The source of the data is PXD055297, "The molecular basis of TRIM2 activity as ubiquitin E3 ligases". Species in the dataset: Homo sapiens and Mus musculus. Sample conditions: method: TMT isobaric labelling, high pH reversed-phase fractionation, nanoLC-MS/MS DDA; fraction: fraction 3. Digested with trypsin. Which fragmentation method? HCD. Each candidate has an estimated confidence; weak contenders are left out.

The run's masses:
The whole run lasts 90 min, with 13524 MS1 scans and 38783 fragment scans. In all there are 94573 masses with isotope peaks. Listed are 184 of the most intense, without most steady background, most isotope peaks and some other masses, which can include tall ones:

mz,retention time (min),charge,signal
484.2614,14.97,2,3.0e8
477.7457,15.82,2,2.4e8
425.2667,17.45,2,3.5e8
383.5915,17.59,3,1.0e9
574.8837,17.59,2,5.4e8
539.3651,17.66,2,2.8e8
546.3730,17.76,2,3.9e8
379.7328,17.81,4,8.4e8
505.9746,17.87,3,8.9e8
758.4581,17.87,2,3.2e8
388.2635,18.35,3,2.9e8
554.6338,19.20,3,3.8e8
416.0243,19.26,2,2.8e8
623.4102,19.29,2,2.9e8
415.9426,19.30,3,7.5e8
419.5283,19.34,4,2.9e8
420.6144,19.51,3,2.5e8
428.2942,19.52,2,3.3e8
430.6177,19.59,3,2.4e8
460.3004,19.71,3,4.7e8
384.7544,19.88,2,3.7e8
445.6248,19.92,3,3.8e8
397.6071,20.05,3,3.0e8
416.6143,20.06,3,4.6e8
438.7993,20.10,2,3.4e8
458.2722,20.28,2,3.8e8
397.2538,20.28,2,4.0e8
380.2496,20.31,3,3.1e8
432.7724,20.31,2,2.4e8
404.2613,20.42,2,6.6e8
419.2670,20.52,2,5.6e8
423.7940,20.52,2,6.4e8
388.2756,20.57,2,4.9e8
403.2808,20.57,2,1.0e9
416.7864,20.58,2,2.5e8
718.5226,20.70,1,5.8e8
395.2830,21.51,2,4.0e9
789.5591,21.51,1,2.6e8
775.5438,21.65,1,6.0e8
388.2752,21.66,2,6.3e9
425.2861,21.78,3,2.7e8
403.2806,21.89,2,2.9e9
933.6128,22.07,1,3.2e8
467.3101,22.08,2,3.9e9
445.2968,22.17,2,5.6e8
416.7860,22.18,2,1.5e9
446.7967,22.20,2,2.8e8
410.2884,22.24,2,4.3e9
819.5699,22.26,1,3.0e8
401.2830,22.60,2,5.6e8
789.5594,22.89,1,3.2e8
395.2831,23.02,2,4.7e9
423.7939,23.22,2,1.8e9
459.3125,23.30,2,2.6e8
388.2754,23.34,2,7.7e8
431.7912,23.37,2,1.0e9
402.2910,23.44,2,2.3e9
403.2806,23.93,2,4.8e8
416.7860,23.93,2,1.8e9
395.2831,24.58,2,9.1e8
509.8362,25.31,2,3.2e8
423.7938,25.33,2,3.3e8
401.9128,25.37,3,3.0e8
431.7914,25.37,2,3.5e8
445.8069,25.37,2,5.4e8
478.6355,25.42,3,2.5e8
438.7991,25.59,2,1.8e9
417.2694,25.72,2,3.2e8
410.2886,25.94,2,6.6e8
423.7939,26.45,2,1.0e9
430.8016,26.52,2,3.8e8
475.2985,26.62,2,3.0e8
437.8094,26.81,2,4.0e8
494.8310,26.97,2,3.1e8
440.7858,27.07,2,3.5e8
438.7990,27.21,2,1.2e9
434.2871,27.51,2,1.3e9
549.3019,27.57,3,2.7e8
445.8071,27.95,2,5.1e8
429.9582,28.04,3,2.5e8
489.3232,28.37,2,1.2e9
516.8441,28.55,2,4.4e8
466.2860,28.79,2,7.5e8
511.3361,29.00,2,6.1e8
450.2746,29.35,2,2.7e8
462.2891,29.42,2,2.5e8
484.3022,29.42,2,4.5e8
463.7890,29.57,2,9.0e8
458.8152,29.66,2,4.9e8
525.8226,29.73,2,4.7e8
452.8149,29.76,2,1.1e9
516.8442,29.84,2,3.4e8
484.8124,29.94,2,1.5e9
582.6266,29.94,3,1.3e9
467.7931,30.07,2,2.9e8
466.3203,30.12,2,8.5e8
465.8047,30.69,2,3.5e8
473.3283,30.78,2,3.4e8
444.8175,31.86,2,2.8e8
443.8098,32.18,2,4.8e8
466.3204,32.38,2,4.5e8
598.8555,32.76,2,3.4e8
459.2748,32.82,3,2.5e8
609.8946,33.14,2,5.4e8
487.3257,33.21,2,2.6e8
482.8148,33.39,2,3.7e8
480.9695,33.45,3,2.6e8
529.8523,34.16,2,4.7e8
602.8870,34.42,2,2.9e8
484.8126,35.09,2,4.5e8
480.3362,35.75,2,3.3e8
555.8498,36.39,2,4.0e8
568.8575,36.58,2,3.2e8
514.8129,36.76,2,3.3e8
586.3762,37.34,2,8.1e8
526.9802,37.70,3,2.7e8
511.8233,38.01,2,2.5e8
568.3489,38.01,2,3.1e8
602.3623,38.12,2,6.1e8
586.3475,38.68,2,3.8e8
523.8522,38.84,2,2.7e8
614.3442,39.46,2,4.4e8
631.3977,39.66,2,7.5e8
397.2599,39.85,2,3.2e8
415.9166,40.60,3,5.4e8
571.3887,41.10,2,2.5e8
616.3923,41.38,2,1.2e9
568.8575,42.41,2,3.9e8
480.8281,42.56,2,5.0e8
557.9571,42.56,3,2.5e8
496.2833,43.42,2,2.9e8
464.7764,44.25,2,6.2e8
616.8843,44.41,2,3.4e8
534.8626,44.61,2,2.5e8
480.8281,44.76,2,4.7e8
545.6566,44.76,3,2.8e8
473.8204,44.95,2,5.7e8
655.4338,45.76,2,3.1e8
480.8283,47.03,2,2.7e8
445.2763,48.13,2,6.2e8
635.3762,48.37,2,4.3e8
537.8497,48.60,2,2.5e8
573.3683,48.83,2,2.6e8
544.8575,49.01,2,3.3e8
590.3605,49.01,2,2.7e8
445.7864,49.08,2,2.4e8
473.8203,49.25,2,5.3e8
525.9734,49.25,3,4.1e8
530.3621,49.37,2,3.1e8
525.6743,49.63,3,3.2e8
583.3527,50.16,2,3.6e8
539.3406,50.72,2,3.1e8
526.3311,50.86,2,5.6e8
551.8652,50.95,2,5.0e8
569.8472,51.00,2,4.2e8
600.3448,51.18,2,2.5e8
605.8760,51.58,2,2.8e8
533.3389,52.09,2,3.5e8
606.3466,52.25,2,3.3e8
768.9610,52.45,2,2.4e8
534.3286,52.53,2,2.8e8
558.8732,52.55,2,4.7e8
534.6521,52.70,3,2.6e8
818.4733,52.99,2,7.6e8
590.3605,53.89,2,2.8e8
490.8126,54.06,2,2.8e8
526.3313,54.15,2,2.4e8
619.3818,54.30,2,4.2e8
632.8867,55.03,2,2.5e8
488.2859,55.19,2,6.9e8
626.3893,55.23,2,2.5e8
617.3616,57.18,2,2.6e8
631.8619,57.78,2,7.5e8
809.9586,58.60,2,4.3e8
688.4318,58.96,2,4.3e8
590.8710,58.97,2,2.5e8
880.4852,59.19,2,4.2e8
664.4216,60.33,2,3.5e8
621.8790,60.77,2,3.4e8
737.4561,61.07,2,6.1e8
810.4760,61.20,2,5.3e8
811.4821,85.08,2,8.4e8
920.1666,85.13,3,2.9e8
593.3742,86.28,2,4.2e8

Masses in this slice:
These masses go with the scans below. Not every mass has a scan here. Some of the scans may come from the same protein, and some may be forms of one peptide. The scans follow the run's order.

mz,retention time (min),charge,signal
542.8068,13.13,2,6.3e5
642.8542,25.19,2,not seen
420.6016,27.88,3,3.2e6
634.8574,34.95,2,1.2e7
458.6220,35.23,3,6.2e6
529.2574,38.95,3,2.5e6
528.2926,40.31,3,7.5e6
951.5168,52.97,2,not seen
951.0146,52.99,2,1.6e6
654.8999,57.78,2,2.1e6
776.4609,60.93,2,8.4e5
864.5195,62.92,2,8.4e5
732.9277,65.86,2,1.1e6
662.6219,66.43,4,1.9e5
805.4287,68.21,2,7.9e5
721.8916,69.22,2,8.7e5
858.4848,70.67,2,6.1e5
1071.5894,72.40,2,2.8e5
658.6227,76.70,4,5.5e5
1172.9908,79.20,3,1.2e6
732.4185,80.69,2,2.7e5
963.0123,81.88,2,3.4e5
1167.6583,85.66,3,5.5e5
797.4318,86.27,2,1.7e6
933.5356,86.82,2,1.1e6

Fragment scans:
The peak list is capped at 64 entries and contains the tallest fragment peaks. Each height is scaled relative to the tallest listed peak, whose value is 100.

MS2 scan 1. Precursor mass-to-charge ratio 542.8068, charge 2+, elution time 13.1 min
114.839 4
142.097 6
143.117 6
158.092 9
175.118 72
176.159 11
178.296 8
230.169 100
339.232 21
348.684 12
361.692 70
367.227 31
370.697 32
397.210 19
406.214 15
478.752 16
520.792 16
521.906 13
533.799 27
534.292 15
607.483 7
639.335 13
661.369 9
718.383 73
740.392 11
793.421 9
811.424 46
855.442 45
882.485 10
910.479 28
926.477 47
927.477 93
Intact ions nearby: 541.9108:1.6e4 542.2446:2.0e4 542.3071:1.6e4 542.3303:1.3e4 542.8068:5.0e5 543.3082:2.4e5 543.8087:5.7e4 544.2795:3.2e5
First choice: [+229.1629]-HGSQTAVR [95%]
Assigned peaks: 175.118 = y1, 661.369 = y6, 718.383 = y7, 367.227 = b1, 639.335 = b4, 740.392 = b5, 370.697 = b5^2, 811.424 = b6, 406.214 = b6^2, 910.479 = b7, 158.092 = y1-NH3, 361.692 = b5-H2O^2, 793.421 = b6-H2O, 397.210 = b6-H2O^2, 339.232 = a1, 533.799 = prec-H2O^2, 534.292 = prec-NH3^2, 230.169 = tag ion

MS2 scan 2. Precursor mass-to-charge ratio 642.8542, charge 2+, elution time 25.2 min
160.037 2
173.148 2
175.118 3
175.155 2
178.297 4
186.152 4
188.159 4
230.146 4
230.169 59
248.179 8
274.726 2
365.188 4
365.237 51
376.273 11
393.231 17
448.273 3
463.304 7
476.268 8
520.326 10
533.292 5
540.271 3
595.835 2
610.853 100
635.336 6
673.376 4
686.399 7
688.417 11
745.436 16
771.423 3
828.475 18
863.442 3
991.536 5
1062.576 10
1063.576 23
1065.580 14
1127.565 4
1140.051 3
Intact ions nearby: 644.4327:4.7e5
First choice: [+229.1629]-YM[+15.9949]GPAGSK[+229.1629] [99%]
Assigned peaks: 376.273 = y1, 463.304 = y2, 520.326 = y3, 688.417 = y5, 745.436 = y6, 393.231 = b1, 540.271 = b2, 828.475 = y7-CH4SO, 476.268 = b2-CH4SO, 533.292 = b3-CH4SO, 365.237 = a1, 610.853 = prec-CH4SO^2, 230.169 = tag ion

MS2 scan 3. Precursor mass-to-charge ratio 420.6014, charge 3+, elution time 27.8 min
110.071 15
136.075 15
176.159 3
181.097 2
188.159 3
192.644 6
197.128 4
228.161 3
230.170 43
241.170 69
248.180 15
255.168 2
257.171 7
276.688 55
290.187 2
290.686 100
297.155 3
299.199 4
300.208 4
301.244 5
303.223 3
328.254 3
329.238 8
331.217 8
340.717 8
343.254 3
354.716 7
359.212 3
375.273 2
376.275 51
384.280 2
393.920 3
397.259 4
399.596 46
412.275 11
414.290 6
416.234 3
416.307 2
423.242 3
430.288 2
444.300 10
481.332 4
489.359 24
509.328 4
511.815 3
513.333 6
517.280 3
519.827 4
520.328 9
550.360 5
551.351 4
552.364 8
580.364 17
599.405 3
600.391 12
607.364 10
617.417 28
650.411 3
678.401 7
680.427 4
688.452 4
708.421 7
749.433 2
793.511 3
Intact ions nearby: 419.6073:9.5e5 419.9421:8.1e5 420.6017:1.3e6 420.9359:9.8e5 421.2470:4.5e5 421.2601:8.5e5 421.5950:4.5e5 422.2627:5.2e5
First choice: unknown

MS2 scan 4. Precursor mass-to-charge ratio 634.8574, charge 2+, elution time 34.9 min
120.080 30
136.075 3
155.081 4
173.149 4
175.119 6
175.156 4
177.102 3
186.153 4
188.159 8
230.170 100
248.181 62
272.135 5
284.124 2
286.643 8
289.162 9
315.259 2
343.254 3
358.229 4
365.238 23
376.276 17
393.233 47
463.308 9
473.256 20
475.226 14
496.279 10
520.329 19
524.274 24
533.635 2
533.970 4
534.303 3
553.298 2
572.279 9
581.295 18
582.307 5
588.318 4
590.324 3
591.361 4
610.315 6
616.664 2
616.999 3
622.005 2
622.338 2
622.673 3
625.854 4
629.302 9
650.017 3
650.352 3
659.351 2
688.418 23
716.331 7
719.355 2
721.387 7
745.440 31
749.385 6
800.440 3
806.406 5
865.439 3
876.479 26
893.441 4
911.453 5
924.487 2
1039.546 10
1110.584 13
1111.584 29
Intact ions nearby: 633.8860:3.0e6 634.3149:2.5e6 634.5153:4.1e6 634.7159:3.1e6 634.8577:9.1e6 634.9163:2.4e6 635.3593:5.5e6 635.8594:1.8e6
Against scan 2, the neutral mass is about 15.99 Da lighter. The peaks in common include that scan's b1, y1, y2, y3, y5 and y6. Shifted by that mass: scan 2's b2 to 524.274.
First choice: [+229.1629]-YMGPAGSK[+229.1629] [99%]
Assigned peaks: 376.276 = y1, 463.308 = y2, 520.329 = y3, 591.361 = y4, 688.418 = y5, 745.440 = y6, 876.479 = y7, 393.233 = b1, 524.274 = b2, 581.295 = b3, 749.385 = b5, 806.406 = b6, 893.441 = b7, 365.238 = a1, 496.279 = a2, 553.298 = a3, 721.387 = a5, 865.439 = a7, 625.854 = prec-H2O^2, 136.075 = immonium Y, 230.170 = tag ion

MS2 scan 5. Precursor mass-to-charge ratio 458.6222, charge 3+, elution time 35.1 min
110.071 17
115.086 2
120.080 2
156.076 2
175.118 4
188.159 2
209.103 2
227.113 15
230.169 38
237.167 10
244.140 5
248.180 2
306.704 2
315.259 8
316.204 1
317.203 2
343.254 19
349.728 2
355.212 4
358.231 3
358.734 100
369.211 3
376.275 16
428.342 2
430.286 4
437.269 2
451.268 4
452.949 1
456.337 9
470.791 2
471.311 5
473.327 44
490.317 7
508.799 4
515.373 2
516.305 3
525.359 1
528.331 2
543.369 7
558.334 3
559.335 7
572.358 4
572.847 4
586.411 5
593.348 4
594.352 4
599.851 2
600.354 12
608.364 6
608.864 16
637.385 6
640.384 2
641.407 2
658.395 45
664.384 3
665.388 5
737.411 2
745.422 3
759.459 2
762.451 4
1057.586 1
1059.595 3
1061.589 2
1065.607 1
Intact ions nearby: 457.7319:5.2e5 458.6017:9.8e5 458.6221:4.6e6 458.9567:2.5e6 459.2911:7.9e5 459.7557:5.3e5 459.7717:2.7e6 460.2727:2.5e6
First choice: [+229.1629]-LLSDSRPK[+229.1629] [99%]
Assigned peaks: 376.275 = y1, 473.327 = y2, 237.167 = y2^2, 358.734 = y4^2, 516.305 = y7^2, 343.254 = b1, 456.337 = b2, 543.369 = b3, 658.395 = b4, 745.422 = b5, 451.268 = b6^2, 306.704 = y3-NH3^2, 349.728 = y4-H2O^2, 525.359 = b3-H2O, 640.384 = b4-H2O, 315.259 = a1, 428.342 = a2, 515.373 = a3, 452.949 = prec-NH3^3, 244.140 = int(SR), 230.169 = tag ion

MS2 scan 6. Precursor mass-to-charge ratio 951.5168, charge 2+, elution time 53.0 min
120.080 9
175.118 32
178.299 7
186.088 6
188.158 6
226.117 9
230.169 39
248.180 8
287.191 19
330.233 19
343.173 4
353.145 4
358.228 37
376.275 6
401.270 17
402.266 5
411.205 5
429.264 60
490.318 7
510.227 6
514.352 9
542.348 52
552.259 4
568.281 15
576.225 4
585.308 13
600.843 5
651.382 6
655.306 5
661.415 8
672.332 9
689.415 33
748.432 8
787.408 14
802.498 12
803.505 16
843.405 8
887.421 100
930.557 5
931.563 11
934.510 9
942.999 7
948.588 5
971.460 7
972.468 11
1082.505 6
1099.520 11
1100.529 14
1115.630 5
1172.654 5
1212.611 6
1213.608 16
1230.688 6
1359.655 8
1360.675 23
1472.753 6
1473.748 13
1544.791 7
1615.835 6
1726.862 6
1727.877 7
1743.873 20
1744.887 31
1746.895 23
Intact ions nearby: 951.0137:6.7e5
First choice: [+229.1629]-GAALFLQQGNSPQGQR picked at isotope +1 [99%]
Assigned peaks: 175.118 = y1, 585.308 = y5, 843.405 = y8, 971.460 = y9, 1099.520 = y10, 1212.611 = y11, 1472.753 = y13, 287.191 = b1, 358.228 = b2, 429.264 = b3, 542.348 = b4, 689.415 = b5, 802.498 = b6, 930.557 = b7, 1115.630 = b9, 343.173 = y3-NH3, 568.281 = y5-NH3, 330.233 = a2, 401.270 = a3, 514.352 = a4, 186.088 = int(QG), 226.117 = int(PQ), 120.080 = immonium F, 230.169 = tag ion, 803.505 = b6 13C, 931.563 = b7 13C, 972.468 = y9 13C, 1100.529 = y10 13C, 1213.608 = y11 13C, 1473.748 = y13 13C

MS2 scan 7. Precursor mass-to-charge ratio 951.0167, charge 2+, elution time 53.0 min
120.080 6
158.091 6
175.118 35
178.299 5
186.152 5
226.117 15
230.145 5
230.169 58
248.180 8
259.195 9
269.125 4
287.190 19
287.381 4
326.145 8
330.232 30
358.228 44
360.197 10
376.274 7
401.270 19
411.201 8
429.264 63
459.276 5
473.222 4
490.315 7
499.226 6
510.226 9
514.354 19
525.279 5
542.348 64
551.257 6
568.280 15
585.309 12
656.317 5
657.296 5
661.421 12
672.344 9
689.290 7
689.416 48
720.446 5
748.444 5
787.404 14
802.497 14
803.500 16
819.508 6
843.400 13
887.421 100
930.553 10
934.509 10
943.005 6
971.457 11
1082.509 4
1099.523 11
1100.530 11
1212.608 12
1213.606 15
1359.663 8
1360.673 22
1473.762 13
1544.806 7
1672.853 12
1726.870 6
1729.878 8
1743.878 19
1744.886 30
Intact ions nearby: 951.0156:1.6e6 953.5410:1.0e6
First choice: [+229.1629]-GAALFLQQGNSPQGQR [99%]
Assigned peaks: 175.118 = y1, 360.197 = y3, 585.309 = y5, 672.344 = y6, 843.400 = y8, 971.457 = y9, 1099.523 = y10, 1212.608 = y11, 1359.663 = y12, 287.190 = b1, 358.228 = b2, 429.264 = b3, 542.348 = b4, 689.416 = b5, 802.497 = b6, 930.553 = b7, 158.091 = y1-NH3, 568.280 = y5-NH3, 1082.509 = y10-NH3, 259.195 = a1, 330.232 = a2, 401.270 = a3, 514.354 = a4, 661.421 = a5, 226.117 = int(PQ), 120.080 = immonium F, 230.169 = tag ion, 1100.530 = y10 13C, 1213.606 = y11 13C

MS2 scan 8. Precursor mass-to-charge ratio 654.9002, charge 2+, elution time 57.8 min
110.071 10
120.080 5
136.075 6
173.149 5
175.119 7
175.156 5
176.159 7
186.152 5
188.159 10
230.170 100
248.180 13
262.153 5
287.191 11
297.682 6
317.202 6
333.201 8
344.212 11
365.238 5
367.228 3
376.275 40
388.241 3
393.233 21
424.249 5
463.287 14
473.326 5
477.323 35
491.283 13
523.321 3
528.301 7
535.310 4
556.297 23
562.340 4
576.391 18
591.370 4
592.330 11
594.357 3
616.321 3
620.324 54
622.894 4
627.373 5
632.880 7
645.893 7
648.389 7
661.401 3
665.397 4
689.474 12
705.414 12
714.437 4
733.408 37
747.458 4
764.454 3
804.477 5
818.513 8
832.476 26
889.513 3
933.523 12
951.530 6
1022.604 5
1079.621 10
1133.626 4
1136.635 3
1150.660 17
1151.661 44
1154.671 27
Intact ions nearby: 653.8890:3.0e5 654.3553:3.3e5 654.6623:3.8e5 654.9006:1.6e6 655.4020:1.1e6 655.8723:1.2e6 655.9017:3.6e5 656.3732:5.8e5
First choice: [+229.1629]-GGFEIVTK[+229.1629] [99%]
Assigned peaks: 376.275 = y1, 477.323 = y2, 576.391 = y3, 689.474 = y4, 818.513 = y5, 1022.604 = y7, 287.191 = b1, 344.212 = b2, 491.283 = b3, 620.324 = b4, 733.408 = b5, 832.476 = b6, 933.523 = b7, 463.287 = a3, 592.330 = a4, 705.414 = a5, 804.477 = a6, 645.893 = prec-H2O^2, 120.080 = immonium F, 230.170 = tag ion

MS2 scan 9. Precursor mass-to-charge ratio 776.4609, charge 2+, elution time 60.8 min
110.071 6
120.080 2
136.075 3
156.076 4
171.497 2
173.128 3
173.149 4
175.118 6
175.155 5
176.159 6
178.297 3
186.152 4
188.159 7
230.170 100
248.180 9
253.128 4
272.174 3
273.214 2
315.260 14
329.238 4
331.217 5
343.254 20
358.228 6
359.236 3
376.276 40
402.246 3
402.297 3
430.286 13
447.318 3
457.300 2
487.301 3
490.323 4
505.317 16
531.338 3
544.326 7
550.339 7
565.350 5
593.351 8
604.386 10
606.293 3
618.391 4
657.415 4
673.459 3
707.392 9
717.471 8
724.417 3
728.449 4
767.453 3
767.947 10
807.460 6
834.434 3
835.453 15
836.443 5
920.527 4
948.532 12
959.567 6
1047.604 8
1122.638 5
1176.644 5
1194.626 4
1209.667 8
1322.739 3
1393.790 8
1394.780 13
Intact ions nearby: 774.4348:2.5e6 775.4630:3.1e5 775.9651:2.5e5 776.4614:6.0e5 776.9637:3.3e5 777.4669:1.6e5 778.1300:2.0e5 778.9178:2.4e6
First choice: [+229.1629]-LSYNQLVEK[+229.1629] [99%]
Assigned peaks: 376.276 = y1, 505.317 = y2, 604.386 = y3, 717.471 = y4, 359.236 = y4^2, 959.567 = y6, 1122.638 = y7, 1209.667 = y8, 343.254 = b1, 430.286 = b2, 593.351 = b3, 707.392 = b4, 835.453 = b5, 948.532 = b6, 1047.604 = b7, 1176.644 = b8, 315.260 = a1, 565.350 = a3, 807.460 = a5, 767.453 = prec-H2O^2, 767.947 = prec-NH3^2, 136.075 = immonium Y, 230.170 = tag ion

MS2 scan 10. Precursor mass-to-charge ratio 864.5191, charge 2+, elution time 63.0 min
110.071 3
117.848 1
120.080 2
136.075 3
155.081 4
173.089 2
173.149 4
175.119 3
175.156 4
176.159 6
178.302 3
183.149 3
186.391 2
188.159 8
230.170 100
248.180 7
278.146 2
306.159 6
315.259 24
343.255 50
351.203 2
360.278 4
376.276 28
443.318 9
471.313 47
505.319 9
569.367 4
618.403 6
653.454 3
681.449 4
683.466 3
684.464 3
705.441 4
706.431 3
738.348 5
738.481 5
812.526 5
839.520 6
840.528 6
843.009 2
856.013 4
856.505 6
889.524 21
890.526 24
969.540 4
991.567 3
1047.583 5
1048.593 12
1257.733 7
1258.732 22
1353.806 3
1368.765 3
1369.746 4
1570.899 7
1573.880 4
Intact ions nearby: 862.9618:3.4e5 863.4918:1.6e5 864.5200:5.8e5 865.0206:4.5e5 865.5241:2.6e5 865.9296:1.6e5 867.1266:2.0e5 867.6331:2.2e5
First choice: [+229.1629]-LQPLGTPSSLEK[+229.1629] [99%]
Assigned peaks: 376.276 = y1, 505.319 = y2, 618.403 = y3, 705.441 = y4, 889.524 = y6, 1047.583 = y8, 1257.733 = y10, 343.255 = b1, 471.313 = b2, 681.449 = b4, 839.520 = b6, 1368.765 = y11-NH3, 315.259 = a1, 443.318 = a2, 653.454 = a4, 856.013 = prec-NH3^2, 230.170 = tag ion, 840.528 = b6 13C, 890.526 = y6 13C

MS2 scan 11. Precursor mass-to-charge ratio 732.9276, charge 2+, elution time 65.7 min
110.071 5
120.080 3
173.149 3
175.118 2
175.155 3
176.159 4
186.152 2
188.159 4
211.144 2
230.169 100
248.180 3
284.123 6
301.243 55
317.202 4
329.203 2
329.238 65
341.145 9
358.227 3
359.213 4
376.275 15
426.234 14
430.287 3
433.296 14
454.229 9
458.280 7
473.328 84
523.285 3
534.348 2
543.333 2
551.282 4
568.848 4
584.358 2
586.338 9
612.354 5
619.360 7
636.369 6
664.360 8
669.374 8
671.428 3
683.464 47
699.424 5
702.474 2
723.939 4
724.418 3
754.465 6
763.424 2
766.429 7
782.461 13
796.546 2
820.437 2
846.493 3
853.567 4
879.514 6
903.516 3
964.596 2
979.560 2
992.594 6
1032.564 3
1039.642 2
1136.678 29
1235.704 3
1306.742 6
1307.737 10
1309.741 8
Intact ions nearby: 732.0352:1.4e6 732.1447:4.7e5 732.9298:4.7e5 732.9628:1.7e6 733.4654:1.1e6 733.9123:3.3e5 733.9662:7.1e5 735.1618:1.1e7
First choice: [+229.1629]-VEQLFGEGK[+229.1629] [99%]
Assigned peaks: 376.275 = y1, 433.296 = y2, 619.360 = y4, 766.429 = y5, 879.514 = y6, 329.238 = b1, 458.280 = b2, 586.338 = b3, 699.424 = b4, 846.493 = b5, 903.516 = b6, 1032.564 = b7, 301.243 = a1, 430.287 = a2, 671.428 = a4, 724.418 = prec-NH3^2, 120.080 = immonium F, 230.169 = tag ion
Probably mixed in: [+229.1629]-VPGEGLPLPK[+229.1629] (2+), giving 473.328 = y2, 612.354 = b4, 669.374 = b5, 683.464 = y4, 782.461 = b6, 796.546 = y5, 853.567 = y6, 992.594 = b8

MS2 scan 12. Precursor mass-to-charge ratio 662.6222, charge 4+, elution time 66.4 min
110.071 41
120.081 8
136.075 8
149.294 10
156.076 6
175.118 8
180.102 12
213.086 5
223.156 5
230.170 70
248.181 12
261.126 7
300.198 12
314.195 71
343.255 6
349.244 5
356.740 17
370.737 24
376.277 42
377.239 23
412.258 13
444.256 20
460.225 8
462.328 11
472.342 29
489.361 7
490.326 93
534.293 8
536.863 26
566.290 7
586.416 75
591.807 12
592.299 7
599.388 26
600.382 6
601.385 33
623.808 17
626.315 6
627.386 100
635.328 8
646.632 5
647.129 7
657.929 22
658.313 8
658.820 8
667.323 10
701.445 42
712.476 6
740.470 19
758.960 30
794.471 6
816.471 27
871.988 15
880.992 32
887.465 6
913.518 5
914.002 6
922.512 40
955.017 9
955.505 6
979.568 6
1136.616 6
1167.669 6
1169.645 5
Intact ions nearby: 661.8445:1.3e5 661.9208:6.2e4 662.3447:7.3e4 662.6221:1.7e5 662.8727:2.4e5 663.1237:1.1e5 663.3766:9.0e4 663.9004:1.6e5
First choice: [+229.1629]-FLHIM[+15.9949]EDDSIEEK[+229.1629]PLK[+229.1629] [99%]
Assigned peaks: 376.277 = y1, 489.361 = y2, 586.416 = y3, 472.342 = y4^2, 536.863 = y5^2, 601.385 = y6^2, 657.929 = y7^2, 701.445 = y8^2, 758.960 = y9^2, 816.471 = y10^2, 880.992 = y11^2, 377.239 = b1, 490.326 = b2, 627.386 = b3, 314.195 = b3^2, 740.470 = b4, 370.737 = b4^2, 444.256 = b5^2, 566.290 = b7^2, 623.808 = b8^2, 667.323 = b9^2, 1136.616 = b15^2, 871.988 = y11-H2O^2, 658.313 = b9-H2O^2, 349.244 = a1, 462.328 = a2, 599.388 = a3, 712.476 = a4, 261.126 = int(IM[+15.9949]), 110.071 = immonium H, 120.081 = immonium F, 230.170 = tag ion, 658.820 = b9-H2O^2 13C

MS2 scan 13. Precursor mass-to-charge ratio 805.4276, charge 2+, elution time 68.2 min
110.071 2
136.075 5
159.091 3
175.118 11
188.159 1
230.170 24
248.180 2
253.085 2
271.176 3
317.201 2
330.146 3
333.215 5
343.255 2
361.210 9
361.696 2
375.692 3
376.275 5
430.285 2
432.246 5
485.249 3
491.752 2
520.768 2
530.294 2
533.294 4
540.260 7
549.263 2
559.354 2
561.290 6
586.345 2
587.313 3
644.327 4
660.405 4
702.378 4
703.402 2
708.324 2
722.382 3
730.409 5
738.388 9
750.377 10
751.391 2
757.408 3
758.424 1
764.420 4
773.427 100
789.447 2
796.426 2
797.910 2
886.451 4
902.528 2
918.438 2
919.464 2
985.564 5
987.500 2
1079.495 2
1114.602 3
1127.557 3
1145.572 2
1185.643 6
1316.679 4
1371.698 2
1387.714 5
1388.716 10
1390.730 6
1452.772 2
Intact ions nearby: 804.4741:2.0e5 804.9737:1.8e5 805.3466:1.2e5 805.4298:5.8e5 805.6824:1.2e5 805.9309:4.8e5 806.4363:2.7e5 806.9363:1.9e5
First choice: [+229.1629]-MAEM[+15.9949]LETASILR [99%]
Assigned peaks: 175.118 = y1, 559.354 = y5, 660.405 = y6, 789.447 = y7, 902.528 = y8, 361.210 = b1, 432.246 = b2, 561.290 = b3, 708.324 = b4, 271.176 = y2-NH3, 985.564 = y9-CH4SO, 1114.602 = y10-CH4SO, 1185.643 = y11-CH4SO, 644.327 = b4-CH4SO, 757.408 = b5-CH4SO, 886.451 = b6-CH4SO, 987.500 = b7-CH4SO, 1145.572 = b9-CH4SO, 333.215 = a1, 533.294 = a3, 773.427 = prec-CH4SO^2, 796.426 = prec-H2O^2, 230.170 = tag ion

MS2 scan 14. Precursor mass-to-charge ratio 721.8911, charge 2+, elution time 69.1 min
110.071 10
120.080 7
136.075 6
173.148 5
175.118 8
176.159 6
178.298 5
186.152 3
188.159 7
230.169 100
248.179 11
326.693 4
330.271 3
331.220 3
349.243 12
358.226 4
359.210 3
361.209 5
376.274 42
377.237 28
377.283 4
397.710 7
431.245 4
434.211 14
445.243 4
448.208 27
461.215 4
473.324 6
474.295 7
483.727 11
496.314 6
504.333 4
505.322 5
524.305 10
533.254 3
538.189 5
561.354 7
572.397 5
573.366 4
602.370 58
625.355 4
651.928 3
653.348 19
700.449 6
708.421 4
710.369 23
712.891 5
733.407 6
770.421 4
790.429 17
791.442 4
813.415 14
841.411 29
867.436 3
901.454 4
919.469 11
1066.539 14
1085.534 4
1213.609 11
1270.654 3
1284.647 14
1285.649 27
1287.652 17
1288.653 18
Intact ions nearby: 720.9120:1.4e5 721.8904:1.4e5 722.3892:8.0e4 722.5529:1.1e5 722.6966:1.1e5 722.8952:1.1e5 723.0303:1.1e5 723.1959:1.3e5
First choice: [+229.1629]-FFEGMPEK[+229.1629] [99%]
Assigned peaks: 376.274 = y1, 602.370 = y3, 733.407 = y4, 790.429 = y5, 919.469 = y6, 1066.539 = y7, 377.237 = b1, 524.305 = b2, 653.348 = b3, 710.369 = b4, 841.411 = b5, 901.454 = y6-H2O, 349.243 = a1, 496.314 = a2, 625.355 = a3, 813.415 = a5, 120.080 = immonium F, 230.169 = tag ion

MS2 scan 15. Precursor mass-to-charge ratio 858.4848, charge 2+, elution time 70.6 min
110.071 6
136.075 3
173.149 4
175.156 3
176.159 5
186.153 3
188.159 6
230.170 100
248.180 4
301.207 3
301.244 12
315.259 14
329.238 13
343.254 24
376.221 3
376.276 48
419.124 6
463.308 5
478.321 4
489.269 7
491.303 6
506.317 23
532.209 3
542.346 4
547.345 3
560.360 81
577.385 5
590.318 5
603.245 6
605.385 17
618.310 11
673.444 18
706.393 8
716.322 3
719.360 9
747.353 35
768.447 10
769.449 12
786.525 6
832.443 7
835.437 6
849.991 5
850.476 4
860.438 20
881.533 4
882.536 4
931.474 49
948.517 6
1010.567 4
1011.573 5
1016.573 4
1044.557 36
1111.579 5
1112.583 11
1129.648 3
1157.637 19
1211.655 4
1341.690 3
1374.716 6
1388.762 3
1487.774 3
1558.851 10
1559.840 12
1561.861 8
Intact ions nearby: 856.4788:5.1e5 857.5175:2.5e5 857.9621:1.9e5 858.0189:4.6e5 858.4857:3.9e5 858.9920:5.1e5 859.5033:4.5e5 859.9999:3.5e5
First choice: [+229.1629]-LYVYIESQDK[+229.1629] [99%]
Assigned peaks: 376.276 = y1, 491.303 = y2, 706.393 = y4, 835.437 = y5, 948.517 = y6, 1111.579 = y7, 343.254 = b1, 506.317 = b2, 605.385 = b3, 768.447 = b4, 881.533 = b5, 1010.567 = b6, 315.259 = a1, 478.321 = a2, 577.385 = a3, 376.221 = int(VYI), 136.075 = immonium Y, 230.170 = tag ion, 882.536 = b5 13C

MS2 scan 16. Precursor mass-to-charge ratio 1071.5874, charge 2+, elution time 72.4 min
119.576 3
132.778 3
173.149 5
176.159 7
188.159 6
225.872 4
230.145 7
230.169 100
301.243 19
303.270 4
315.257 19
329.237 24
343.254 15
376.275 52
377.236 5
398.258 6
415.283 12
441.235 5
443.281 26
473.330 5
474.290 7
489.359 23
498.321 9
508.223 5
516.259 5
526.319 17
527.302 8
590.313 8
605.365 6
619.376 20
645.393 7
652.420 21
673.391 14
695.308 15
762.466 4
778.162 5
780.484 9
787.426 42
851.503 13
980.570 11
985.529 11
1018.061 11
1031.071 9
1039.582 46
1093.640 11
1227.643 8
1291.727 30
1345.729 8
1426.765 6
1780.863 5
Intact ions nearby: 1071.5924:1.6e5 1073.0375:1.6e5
First choice: [+229.1629]-VNM[+15.9949]FNPTLEAQYIK[+229.1629] [99%]
Assigned peaks: 376.275 = y1, 489.359 = y2, 652.420 = y3, 780.484 = y4, 851.503 = y5, 980.570 = y6, 1093.640 = y7, 1291.727 = y9, 329.237 = b1, 443.281 = b2, 590.313 = b3, 762.466 = y4-H2O, 526.319 = b3-CH4SO, 787.426 = b5-CH4SO, 985.529 = b7-CH4SO, 301.243 = a1, 415.283 = a2, 1039.582 = prec-CH4SO^2, 441.235 = int(PTLE), 230.169 = tag ion

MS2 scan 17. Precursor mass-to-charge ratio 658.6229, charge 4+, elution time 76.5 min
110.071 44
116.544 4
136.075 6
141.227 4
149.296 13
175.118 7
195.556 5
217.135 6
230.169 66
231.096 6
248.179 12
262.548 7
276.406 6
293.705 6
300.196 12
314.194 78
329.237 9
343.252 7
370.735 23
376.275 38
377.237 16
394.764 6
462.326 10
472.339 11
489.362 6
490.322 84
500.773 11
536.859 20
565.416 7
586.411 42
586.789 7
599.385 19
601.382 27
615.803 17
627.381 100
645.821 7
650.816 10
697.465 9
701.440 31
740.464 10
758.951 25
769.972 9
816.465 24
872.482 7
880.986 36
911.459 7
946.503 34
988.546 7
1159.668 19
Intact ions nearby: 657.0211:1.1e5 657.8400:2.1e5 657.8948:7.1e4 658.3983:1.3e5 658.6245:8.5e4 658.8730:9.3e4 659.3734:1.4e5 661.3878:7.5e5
Relative to scan 12, the neutral mass is about 16.00 Da lighter. The peaks in common include that scan's y3, y4^2, y5^2, y6^2, y8^2, y9^2, y10^2 and y11^2. Moved by the same mass, divided by the ion's charge: scan 12's b8^2 to 615.803.
First choice: [+229.1629]-FLHIMEDDSIEEK[+229.1629]PLK[+229.1629] [99%]
Assigned peaks: 376.275 = y1, 489.362 = y2, 586.411 = y3, 472.339 = y4^2, 536.859 = y5^2, 601.382 = y6^2, 701.440 = y8^2, 758.951 = y9^2, 816.465 = y10^2, 880.986 = y11^2, 946.503 = y12^2, 377.237 = b1, 490.322 = b2, 627.381 = b3, 314.194 = b3^2, 740.464 = b4, 370.735 = b4^2, 500.773 = b6^2, 615.803 = b8^2, 462.326 = a2, 599.385 = a3, 110.071 = immonium H, 230.169 = tag ion

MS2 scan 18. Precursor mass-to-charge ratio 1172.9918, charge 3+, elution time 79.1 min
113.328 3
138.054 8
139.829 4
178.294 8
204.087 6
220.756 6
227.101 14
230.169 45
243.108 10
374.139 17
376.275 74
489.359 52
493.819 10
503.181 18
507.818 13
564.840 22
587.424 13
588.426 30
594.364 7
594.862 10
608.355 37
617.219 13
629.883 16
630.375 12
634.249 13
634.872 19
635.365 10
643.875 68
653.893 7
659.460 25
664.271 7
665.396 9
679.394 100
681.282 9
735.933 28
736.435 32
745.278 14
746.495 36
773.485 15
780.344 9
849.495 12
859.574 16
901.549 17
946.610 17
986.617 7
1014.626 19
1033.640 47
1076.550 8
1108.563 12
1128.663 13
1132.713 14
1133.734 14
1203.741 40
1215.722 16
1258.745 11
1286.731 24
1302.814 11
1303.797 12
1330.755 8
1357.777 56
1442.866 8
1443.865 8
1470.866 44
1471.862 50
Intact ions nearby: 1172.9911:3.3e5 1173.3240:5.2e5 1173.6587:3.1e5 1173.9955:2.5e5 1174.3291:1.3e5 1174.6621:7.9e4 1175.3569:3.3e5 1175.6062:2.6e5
First choice: [+229.1629]-K[+229.1629]GEQINSAALPEM[+15.9949]ENQVAVSSLSAVIK[+229.1629] [99%]
Assigned peaks: 376.275 = y1, 489.359 = y2, 588.426 = y3, 659.460 = y4, 746.495 = y5, 859.574 = y6, 946.610 = y7, 1033.640 = y8, 1132.713 = y9, 1203.741 = y10, 1302.814 = y11, 587.424 = b1, 773.485 = b3, 901.549 = b4, 1014.626 = b5, 507.818 = b5^2, 1128.663 = b6, 564.840 = b6^2, 1215.722 = b7, 608.355 = b7^2, 1286.731 = b8, 643.875 = b8^2, 1357.777 = b9, 679.394 = b9^2, 1470.866 = b10, 735.933 = b10^2, 634.872 = b8-H2O^2, 635.365 = b8-NH3^2, 1258.745 = a8, 1442.866 = a10, 227.101 = int(PE), 243.108 = int(NQ), 374.139 = int(PEM[+15.9949]), 503.181 = int(PEM[+15.9949]E), 617.219 = int(PEM[+15.9949]EN), 745.278 = int(PEM[+15.9949]ENQ), 230.169 = tag ion, 736.435 = b10^2 13C, 1443.865 = a10 13C, 1471.862 = b10 13C

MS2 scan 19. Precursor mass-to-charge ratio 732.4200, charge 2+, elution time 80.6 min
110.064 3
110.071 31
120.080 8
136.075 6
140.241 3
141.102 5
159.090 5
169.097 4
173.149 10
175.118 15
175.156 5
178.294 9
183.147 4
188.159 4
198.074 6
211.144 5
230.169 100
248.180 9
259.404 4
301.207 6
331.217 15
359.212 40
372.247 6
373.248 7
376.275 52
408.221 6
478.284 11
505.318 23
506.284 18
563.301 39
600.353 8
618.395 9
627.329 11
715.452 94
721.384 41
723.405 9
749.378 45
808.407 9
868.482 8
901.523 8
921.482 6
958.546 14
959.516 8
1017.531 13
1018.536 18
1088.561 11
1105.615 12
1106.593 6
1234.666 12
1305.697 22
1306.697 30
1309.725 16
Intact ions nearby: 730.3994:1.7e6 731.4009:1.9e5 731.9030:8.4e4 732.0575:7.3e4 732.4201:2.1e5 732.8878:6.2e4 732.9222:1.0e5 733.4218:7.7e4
First choice: [+229.1629]-EFGWPLEK[+229.1629] [99%]
Assigned peaks: 376.275 = y1, 505.318 = y2, 618.395 = y3, 715.452 = y4, 901.523 = y5, 958.546 = y6, 1105.615 = y7, 359.212 = b1, 506.284 = b2, 563.301 = b3, 749.378 = b4, 959.516 = b6, 1088.561 = b7, 331.217 = a1, 478.284 = a2, 721.384 = a4, 723.405 = prec-H2O^2, 183.147 = int(PL-CO), 211.144 = int(PL), 120.080 = immonium F, 159.090 = immonium W, 230.169 = tag ion

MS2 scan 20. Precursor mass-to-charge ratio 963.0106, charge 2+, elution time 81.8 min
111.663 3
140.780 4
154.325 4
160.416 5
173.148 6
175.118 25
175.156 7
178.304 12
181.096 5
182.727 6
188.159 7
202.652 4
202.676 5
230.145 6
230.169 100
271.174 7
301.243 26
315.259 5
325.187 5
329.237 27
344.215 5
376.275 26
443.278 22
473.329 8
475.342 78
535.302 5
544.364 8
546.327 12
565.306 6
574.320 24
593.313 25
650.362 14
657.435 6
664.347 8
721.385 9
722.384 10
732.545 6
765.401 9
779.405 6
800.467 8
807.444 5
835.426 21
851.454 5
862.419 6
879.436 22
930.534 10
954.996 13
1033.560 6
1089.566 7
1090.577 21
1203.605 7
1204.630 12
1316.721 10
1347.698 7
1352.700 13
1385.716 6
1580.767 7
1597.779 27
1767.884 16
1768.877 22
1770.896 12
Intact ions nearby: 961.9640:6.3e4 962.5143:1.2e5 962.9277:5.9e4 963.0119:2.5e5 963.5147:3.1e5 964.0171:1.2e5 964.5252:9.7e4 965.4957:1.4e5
First choice: [+229.1629]-VNMFNPTLEAQYIR [99%]
Assigned peaks: 175.118 = y1, 650.362 = y5, 779.405 = y6, 1090.577 = y9, 1204.630 = y10, 329.237 = b1, 443.278 = b2, 574.320 = b3, 721.385 = b4, 835.426 = b5, 271.174 = y2-NH3, 301.243 = a1, 546.327 = a3, 230.169 = tag ion

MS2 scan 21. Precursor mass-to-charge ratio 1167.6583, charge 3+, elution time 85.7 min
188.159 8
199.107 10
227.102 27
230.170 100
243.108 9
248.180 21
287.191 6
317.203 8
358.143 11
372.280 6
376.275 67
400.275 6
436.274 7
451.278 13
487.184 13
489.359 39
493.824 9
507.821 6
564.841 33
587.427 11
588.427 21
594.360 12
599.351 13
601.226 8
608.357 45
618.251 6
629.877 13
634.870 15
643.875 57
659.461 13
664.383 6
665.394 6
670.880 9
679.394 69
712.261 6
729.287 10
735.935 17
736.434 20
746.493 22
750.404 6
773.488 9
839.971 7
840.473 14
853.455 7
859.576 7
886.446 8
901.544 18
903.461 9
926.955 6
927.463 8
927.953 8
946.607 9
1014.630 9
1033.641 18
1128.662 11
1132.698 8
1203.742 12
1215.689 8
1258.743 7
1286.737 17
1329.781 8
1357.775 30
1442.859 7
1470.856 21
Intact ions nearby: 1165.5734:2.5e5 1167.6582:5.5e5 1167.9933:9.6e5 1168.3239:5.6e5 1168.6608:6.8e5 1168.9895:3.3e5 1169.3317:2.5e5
Compared with scan 18, the neutral mass is about 16.00 Da lighter. Shared peaks include scan 18's y3, y4, y5, y6, y7, y8, y9 and y10.
First choice: [+229.1629]-K[+229.1629]GEQINSAALPEMENQVAVSSLSAVIK[+229.1629] [99%]
Assigned peaks: 376.275 = y1, 489.359 = y2, 588.427 = y3, 659.461 = y4, 746.493 = y5, 859.576 = y6, 946.607 = y7, 1033.641 = y8, 1132.698 = y9, 1203.742 = y10, 587.427 = b1, 773.488 = b3, 901.544 = b4, 451.278 = b4^2, 1014.630 = b5, 507.821 = b5^2, 1128.662 = b6, 564.841 = b6^2, 1215.689 = b7, 608.357 = b7^2, 1286.737 = b8, 643.875 = b8^2, 1357.775 = b9, 679.394 = b9^2, 1470.856 = b10, 735.935 = b10^2, 599.351 = b7-H2O^2, 634.870 = b8-H2O^2, 670.880 = b9-NH3^2, 839.971 = b12-H2O^2, 840.473 = b12-NH3^2, 1258.743 = a8, 1329.781 = a9, 1442.859 = a10, 199.107 = int(PE-CO), 227.102 = int(PE), 243.108 = int(NQ), 358.143 = int(PEM), 487.184 = int(PEME), 601.226 = int(PEMEN), 729.287 = int(PEMENQ), 230.170 = tag ion, 736.434 = b10^2 13C

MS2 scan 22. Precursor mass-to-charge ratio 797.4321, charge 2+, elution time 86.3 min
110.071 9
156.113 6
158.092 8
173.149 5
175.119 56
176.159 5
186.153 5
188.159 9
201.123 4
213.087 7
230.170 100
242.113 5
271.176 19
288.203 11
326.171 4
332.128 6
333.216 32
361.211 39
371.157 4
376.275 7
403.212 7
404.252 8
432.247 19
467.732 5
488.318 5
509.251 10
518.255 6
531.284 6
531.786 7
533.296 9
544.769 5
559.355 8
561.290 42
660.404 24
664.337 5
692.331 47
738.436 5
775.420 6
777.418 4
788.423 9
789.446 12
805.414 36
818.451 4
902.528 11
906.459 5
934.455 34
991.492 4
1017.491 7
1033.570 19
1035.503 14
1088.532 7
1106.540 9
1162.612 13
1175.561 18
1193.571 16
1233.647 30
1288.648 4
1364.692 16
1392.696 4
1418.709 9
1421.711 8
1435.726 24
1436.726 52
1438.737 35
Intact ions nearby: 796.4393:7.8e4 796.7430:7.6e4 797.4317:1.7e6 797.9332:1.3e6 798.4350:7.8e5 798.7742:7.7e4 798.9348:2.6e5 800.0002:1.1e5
Compared with scan 13, this peptide measures about 15.99 Da lighter. Shared peaks include scan 13's b1, b2, b3, y1, y5, y6, y7 and y8. Shifted by that mass: scan 13's b4 to 692.331.
First choice: [+229.1629]-MAEMLETASILR [99%]
Assigned peaks: 175.119 = y1, 288.203 = y2, 488.318 = y4, 559.355 = y5, 660.404 = y6, 789.446 = y7, 902.528 = y8, 1033.570 = y9, 1162.612 = y10, 1233.647 = y11, 361.211 = b1, 432.247 = b2, 561.290 = b3, 692.331 = b4, 805.414 = b5, 934.455 = b6, 1035.503 = b7, 1106.540 = b8, 1193.571 = b9, 158.092 = y1-NH3, 271.176 = y2-NH3, 1017.491 = b7-H2O, 1088.532 = b8-H2O, 1175.561 = b9-H2O, 1288.648 = b10-H2O, 333.216 = a1, 404.252 = a2, 533.296 = a3, 664.337 = a4, 777.418 = a5, 906.459 = a6, 788.423 = prec-H2O^2, 201.123 = int(SI), 332.128 = int(AEM), 230.170 = tag ion

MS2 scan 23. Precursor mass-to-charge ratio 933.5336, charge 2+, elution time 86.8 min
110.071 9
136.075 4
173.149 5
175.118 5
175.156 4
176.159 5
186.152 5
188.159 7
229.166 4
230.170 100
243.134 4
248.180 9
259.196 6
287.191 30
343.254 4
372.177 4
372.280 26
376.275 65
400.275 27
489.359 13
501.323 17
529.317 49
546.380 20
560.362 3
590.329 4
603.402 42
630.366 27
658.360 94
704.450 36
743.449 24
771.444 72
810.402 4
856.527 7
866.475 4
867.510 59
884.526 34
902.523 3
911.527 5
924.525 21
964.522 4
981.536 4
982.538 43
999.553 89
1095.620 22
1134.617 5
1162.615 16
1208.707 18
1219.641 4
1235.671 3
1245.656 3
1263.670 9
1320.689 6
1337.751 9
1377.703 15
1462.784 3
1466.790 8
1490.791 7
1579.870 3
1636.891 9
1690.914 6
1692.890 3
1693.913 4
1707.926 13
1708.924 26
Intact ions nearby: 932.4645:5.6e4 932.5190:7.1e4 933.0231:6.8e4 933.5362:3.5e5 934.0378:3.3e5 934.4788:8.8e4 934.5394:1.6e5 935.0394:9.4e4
First choice: [+229.1629]-GLEELIDYTGGLK[+229.1629] [99%]
Assigned peaks: 376.275 = y1, 489.359 = y2, 546.380 = y3, 603.402 = y4, 704.450 = y5, 867.510 = y6, 982.538 = y7, 1095.620 = y8, 1208.707 = y9, 1337.751 = y10, 1466.790 = y11, 1579.870 = y12, 287.191 = b1, 400.275 = b2, 529.317 = b3, 658.360 = b4, 771.444 = b5, 884.526 = b6, 999.553 = b7, 1162.615 = b8, 1263.670 = b9, 1320.689 = b10, 1377.703 = b11, 1490.791 = b12, 964.522 = y7-H2O, 981.536 = b7-H2O, 1245.656 = b9-H2O, 259.196 = a1, 372.280 = a2, 501.323 = a3, 630.366 = a4, 743.449 = a5, 856.527 = a6, 1134.617 = a8, 1235.671 = a9, 924.525 = prec-H2O^2, 243.134 = int(LE), 372.177 = int(LEE), 136.075 = immonium Y, 230.170 = tag ion

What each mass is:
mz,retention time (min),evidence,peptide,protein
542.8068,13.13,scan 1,[+229.1629]-HGSQTAVR,Pdcd11
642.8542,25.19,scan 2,[+229.1629]-YM[+15.9949]GPAGSK[+229.1629],Msh2
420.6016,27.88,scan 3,unknown,-
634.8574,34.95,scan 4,[+229.1629]-YMGPAGSK[+229.1629],Msh2
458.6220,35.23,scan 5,[+229.1629]-LLSDSRPK[+229.1629],Pdcd11
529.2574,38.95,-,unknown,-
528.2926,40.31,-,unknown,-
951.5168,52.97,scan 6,[+229.1629]-GAALFLQQGNSPQGQR picked at isotope +1,Ssh1
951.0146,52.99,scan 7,[+229.1629]-GAALFLQQGNSPQGQR,Ssh1
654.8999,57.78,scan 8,[+229.1629]-GGFEIVTK[+229.1629],Kdm5a
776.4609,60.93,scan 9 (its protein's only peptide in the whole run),[+229.1629]-LSYNQLVEK[+229.1629],Mindy1 (rests on one peptide)
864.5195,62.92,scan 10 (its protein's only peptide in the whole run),[+229.1629]-LQPLGTPSSLEK[+229.1629],Prr14 (rests on one peptide)
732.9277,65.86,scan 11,[+229.1629]-VEQLFGEGK[+229.1629],Kdm5a
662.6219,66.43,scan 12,[+229.1629]-FLHIM[+15.9949]EDDSIEEK[+229.1629]PLK[+229.1629],Kdm5a
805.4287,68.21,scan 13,[+229.1629]-MAEM[+15.9949]LETASILR,Msh2
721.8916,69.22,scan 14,[+229.1629]-FFEGMPEK[+229.1629],Msh2
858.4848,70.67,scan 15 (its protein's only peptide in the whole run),[+229.1629]-LYVYIESQDK[+229.1629],Vps53 (rests on one peptide)
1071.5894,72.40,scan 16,[+229.1629]-VNM[+15.9949]FNPTLEAQYIK[+229.1629],Mfge8
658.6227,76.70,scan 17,[+229.1629]-FLHIMEDDSIEEK[+229.1629]PLK[+229.1629],Kdm5a
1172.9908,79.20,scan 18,[+229.1629]-K[+229.1629]GEQINSAALPEM[+15.9949]ENQVAVSSLSAVIK[+229.1629],Msh2
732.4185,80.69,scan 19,[+229.1629]-EFGWPLEK[+229.1629],Ssh1
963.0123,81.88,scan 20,[+229.1629]-VNMFNPTLEAQYIR,a variant or close relative of Mfge8
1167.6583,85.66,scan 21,[+229.1629]-K[+229.1629]GEQINSAALPEMENQVAVSSLSAVIK[+229.1629],Msh2
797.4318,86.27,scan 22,[+229.1629]-MAEMLETASILR,Msh2
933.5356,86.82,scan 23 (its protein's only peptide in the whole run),[+229.1629]-GLEELIDYTGGLK[+229.1629],Rmnd5a (rests on one peptide)

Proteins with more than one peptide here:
- Scans 1 and 5: 2 peptides of Protein RRP5 homolog (Pdcd11, Q6NS46). These scans cover residues 612-619 and 1799-1806 of its 1862 residues.
- Scans 2, 4, 13, 14, 18, 21 and 22: 4 peptides of DNA mismatch repair protein Msh2 (Msh2, P43247). These scans cover residues 22-29, 66-73, 249-275 and 726-737 of its 935 residues.
- Scans 6, 7 and 19: 2 peptides of Protein phosphatase Slingshot homolog 1 (Ssh1, Q76I79). These scans cover residues 47-62 and 411-418 of its 1042 residues.
- Scans 8, 11, 12 and 17: 3 peptides of Lysine-specific demethylase 5A (Kdm5a, Q3UXZ9). These scans cover residues 128-135, 1480-1495 and 1513-1521 of its 1690 residues.
- Scans 16 and 20: 2 peptides of Lactadherin (Mfge8, P21956) or of its close relatives.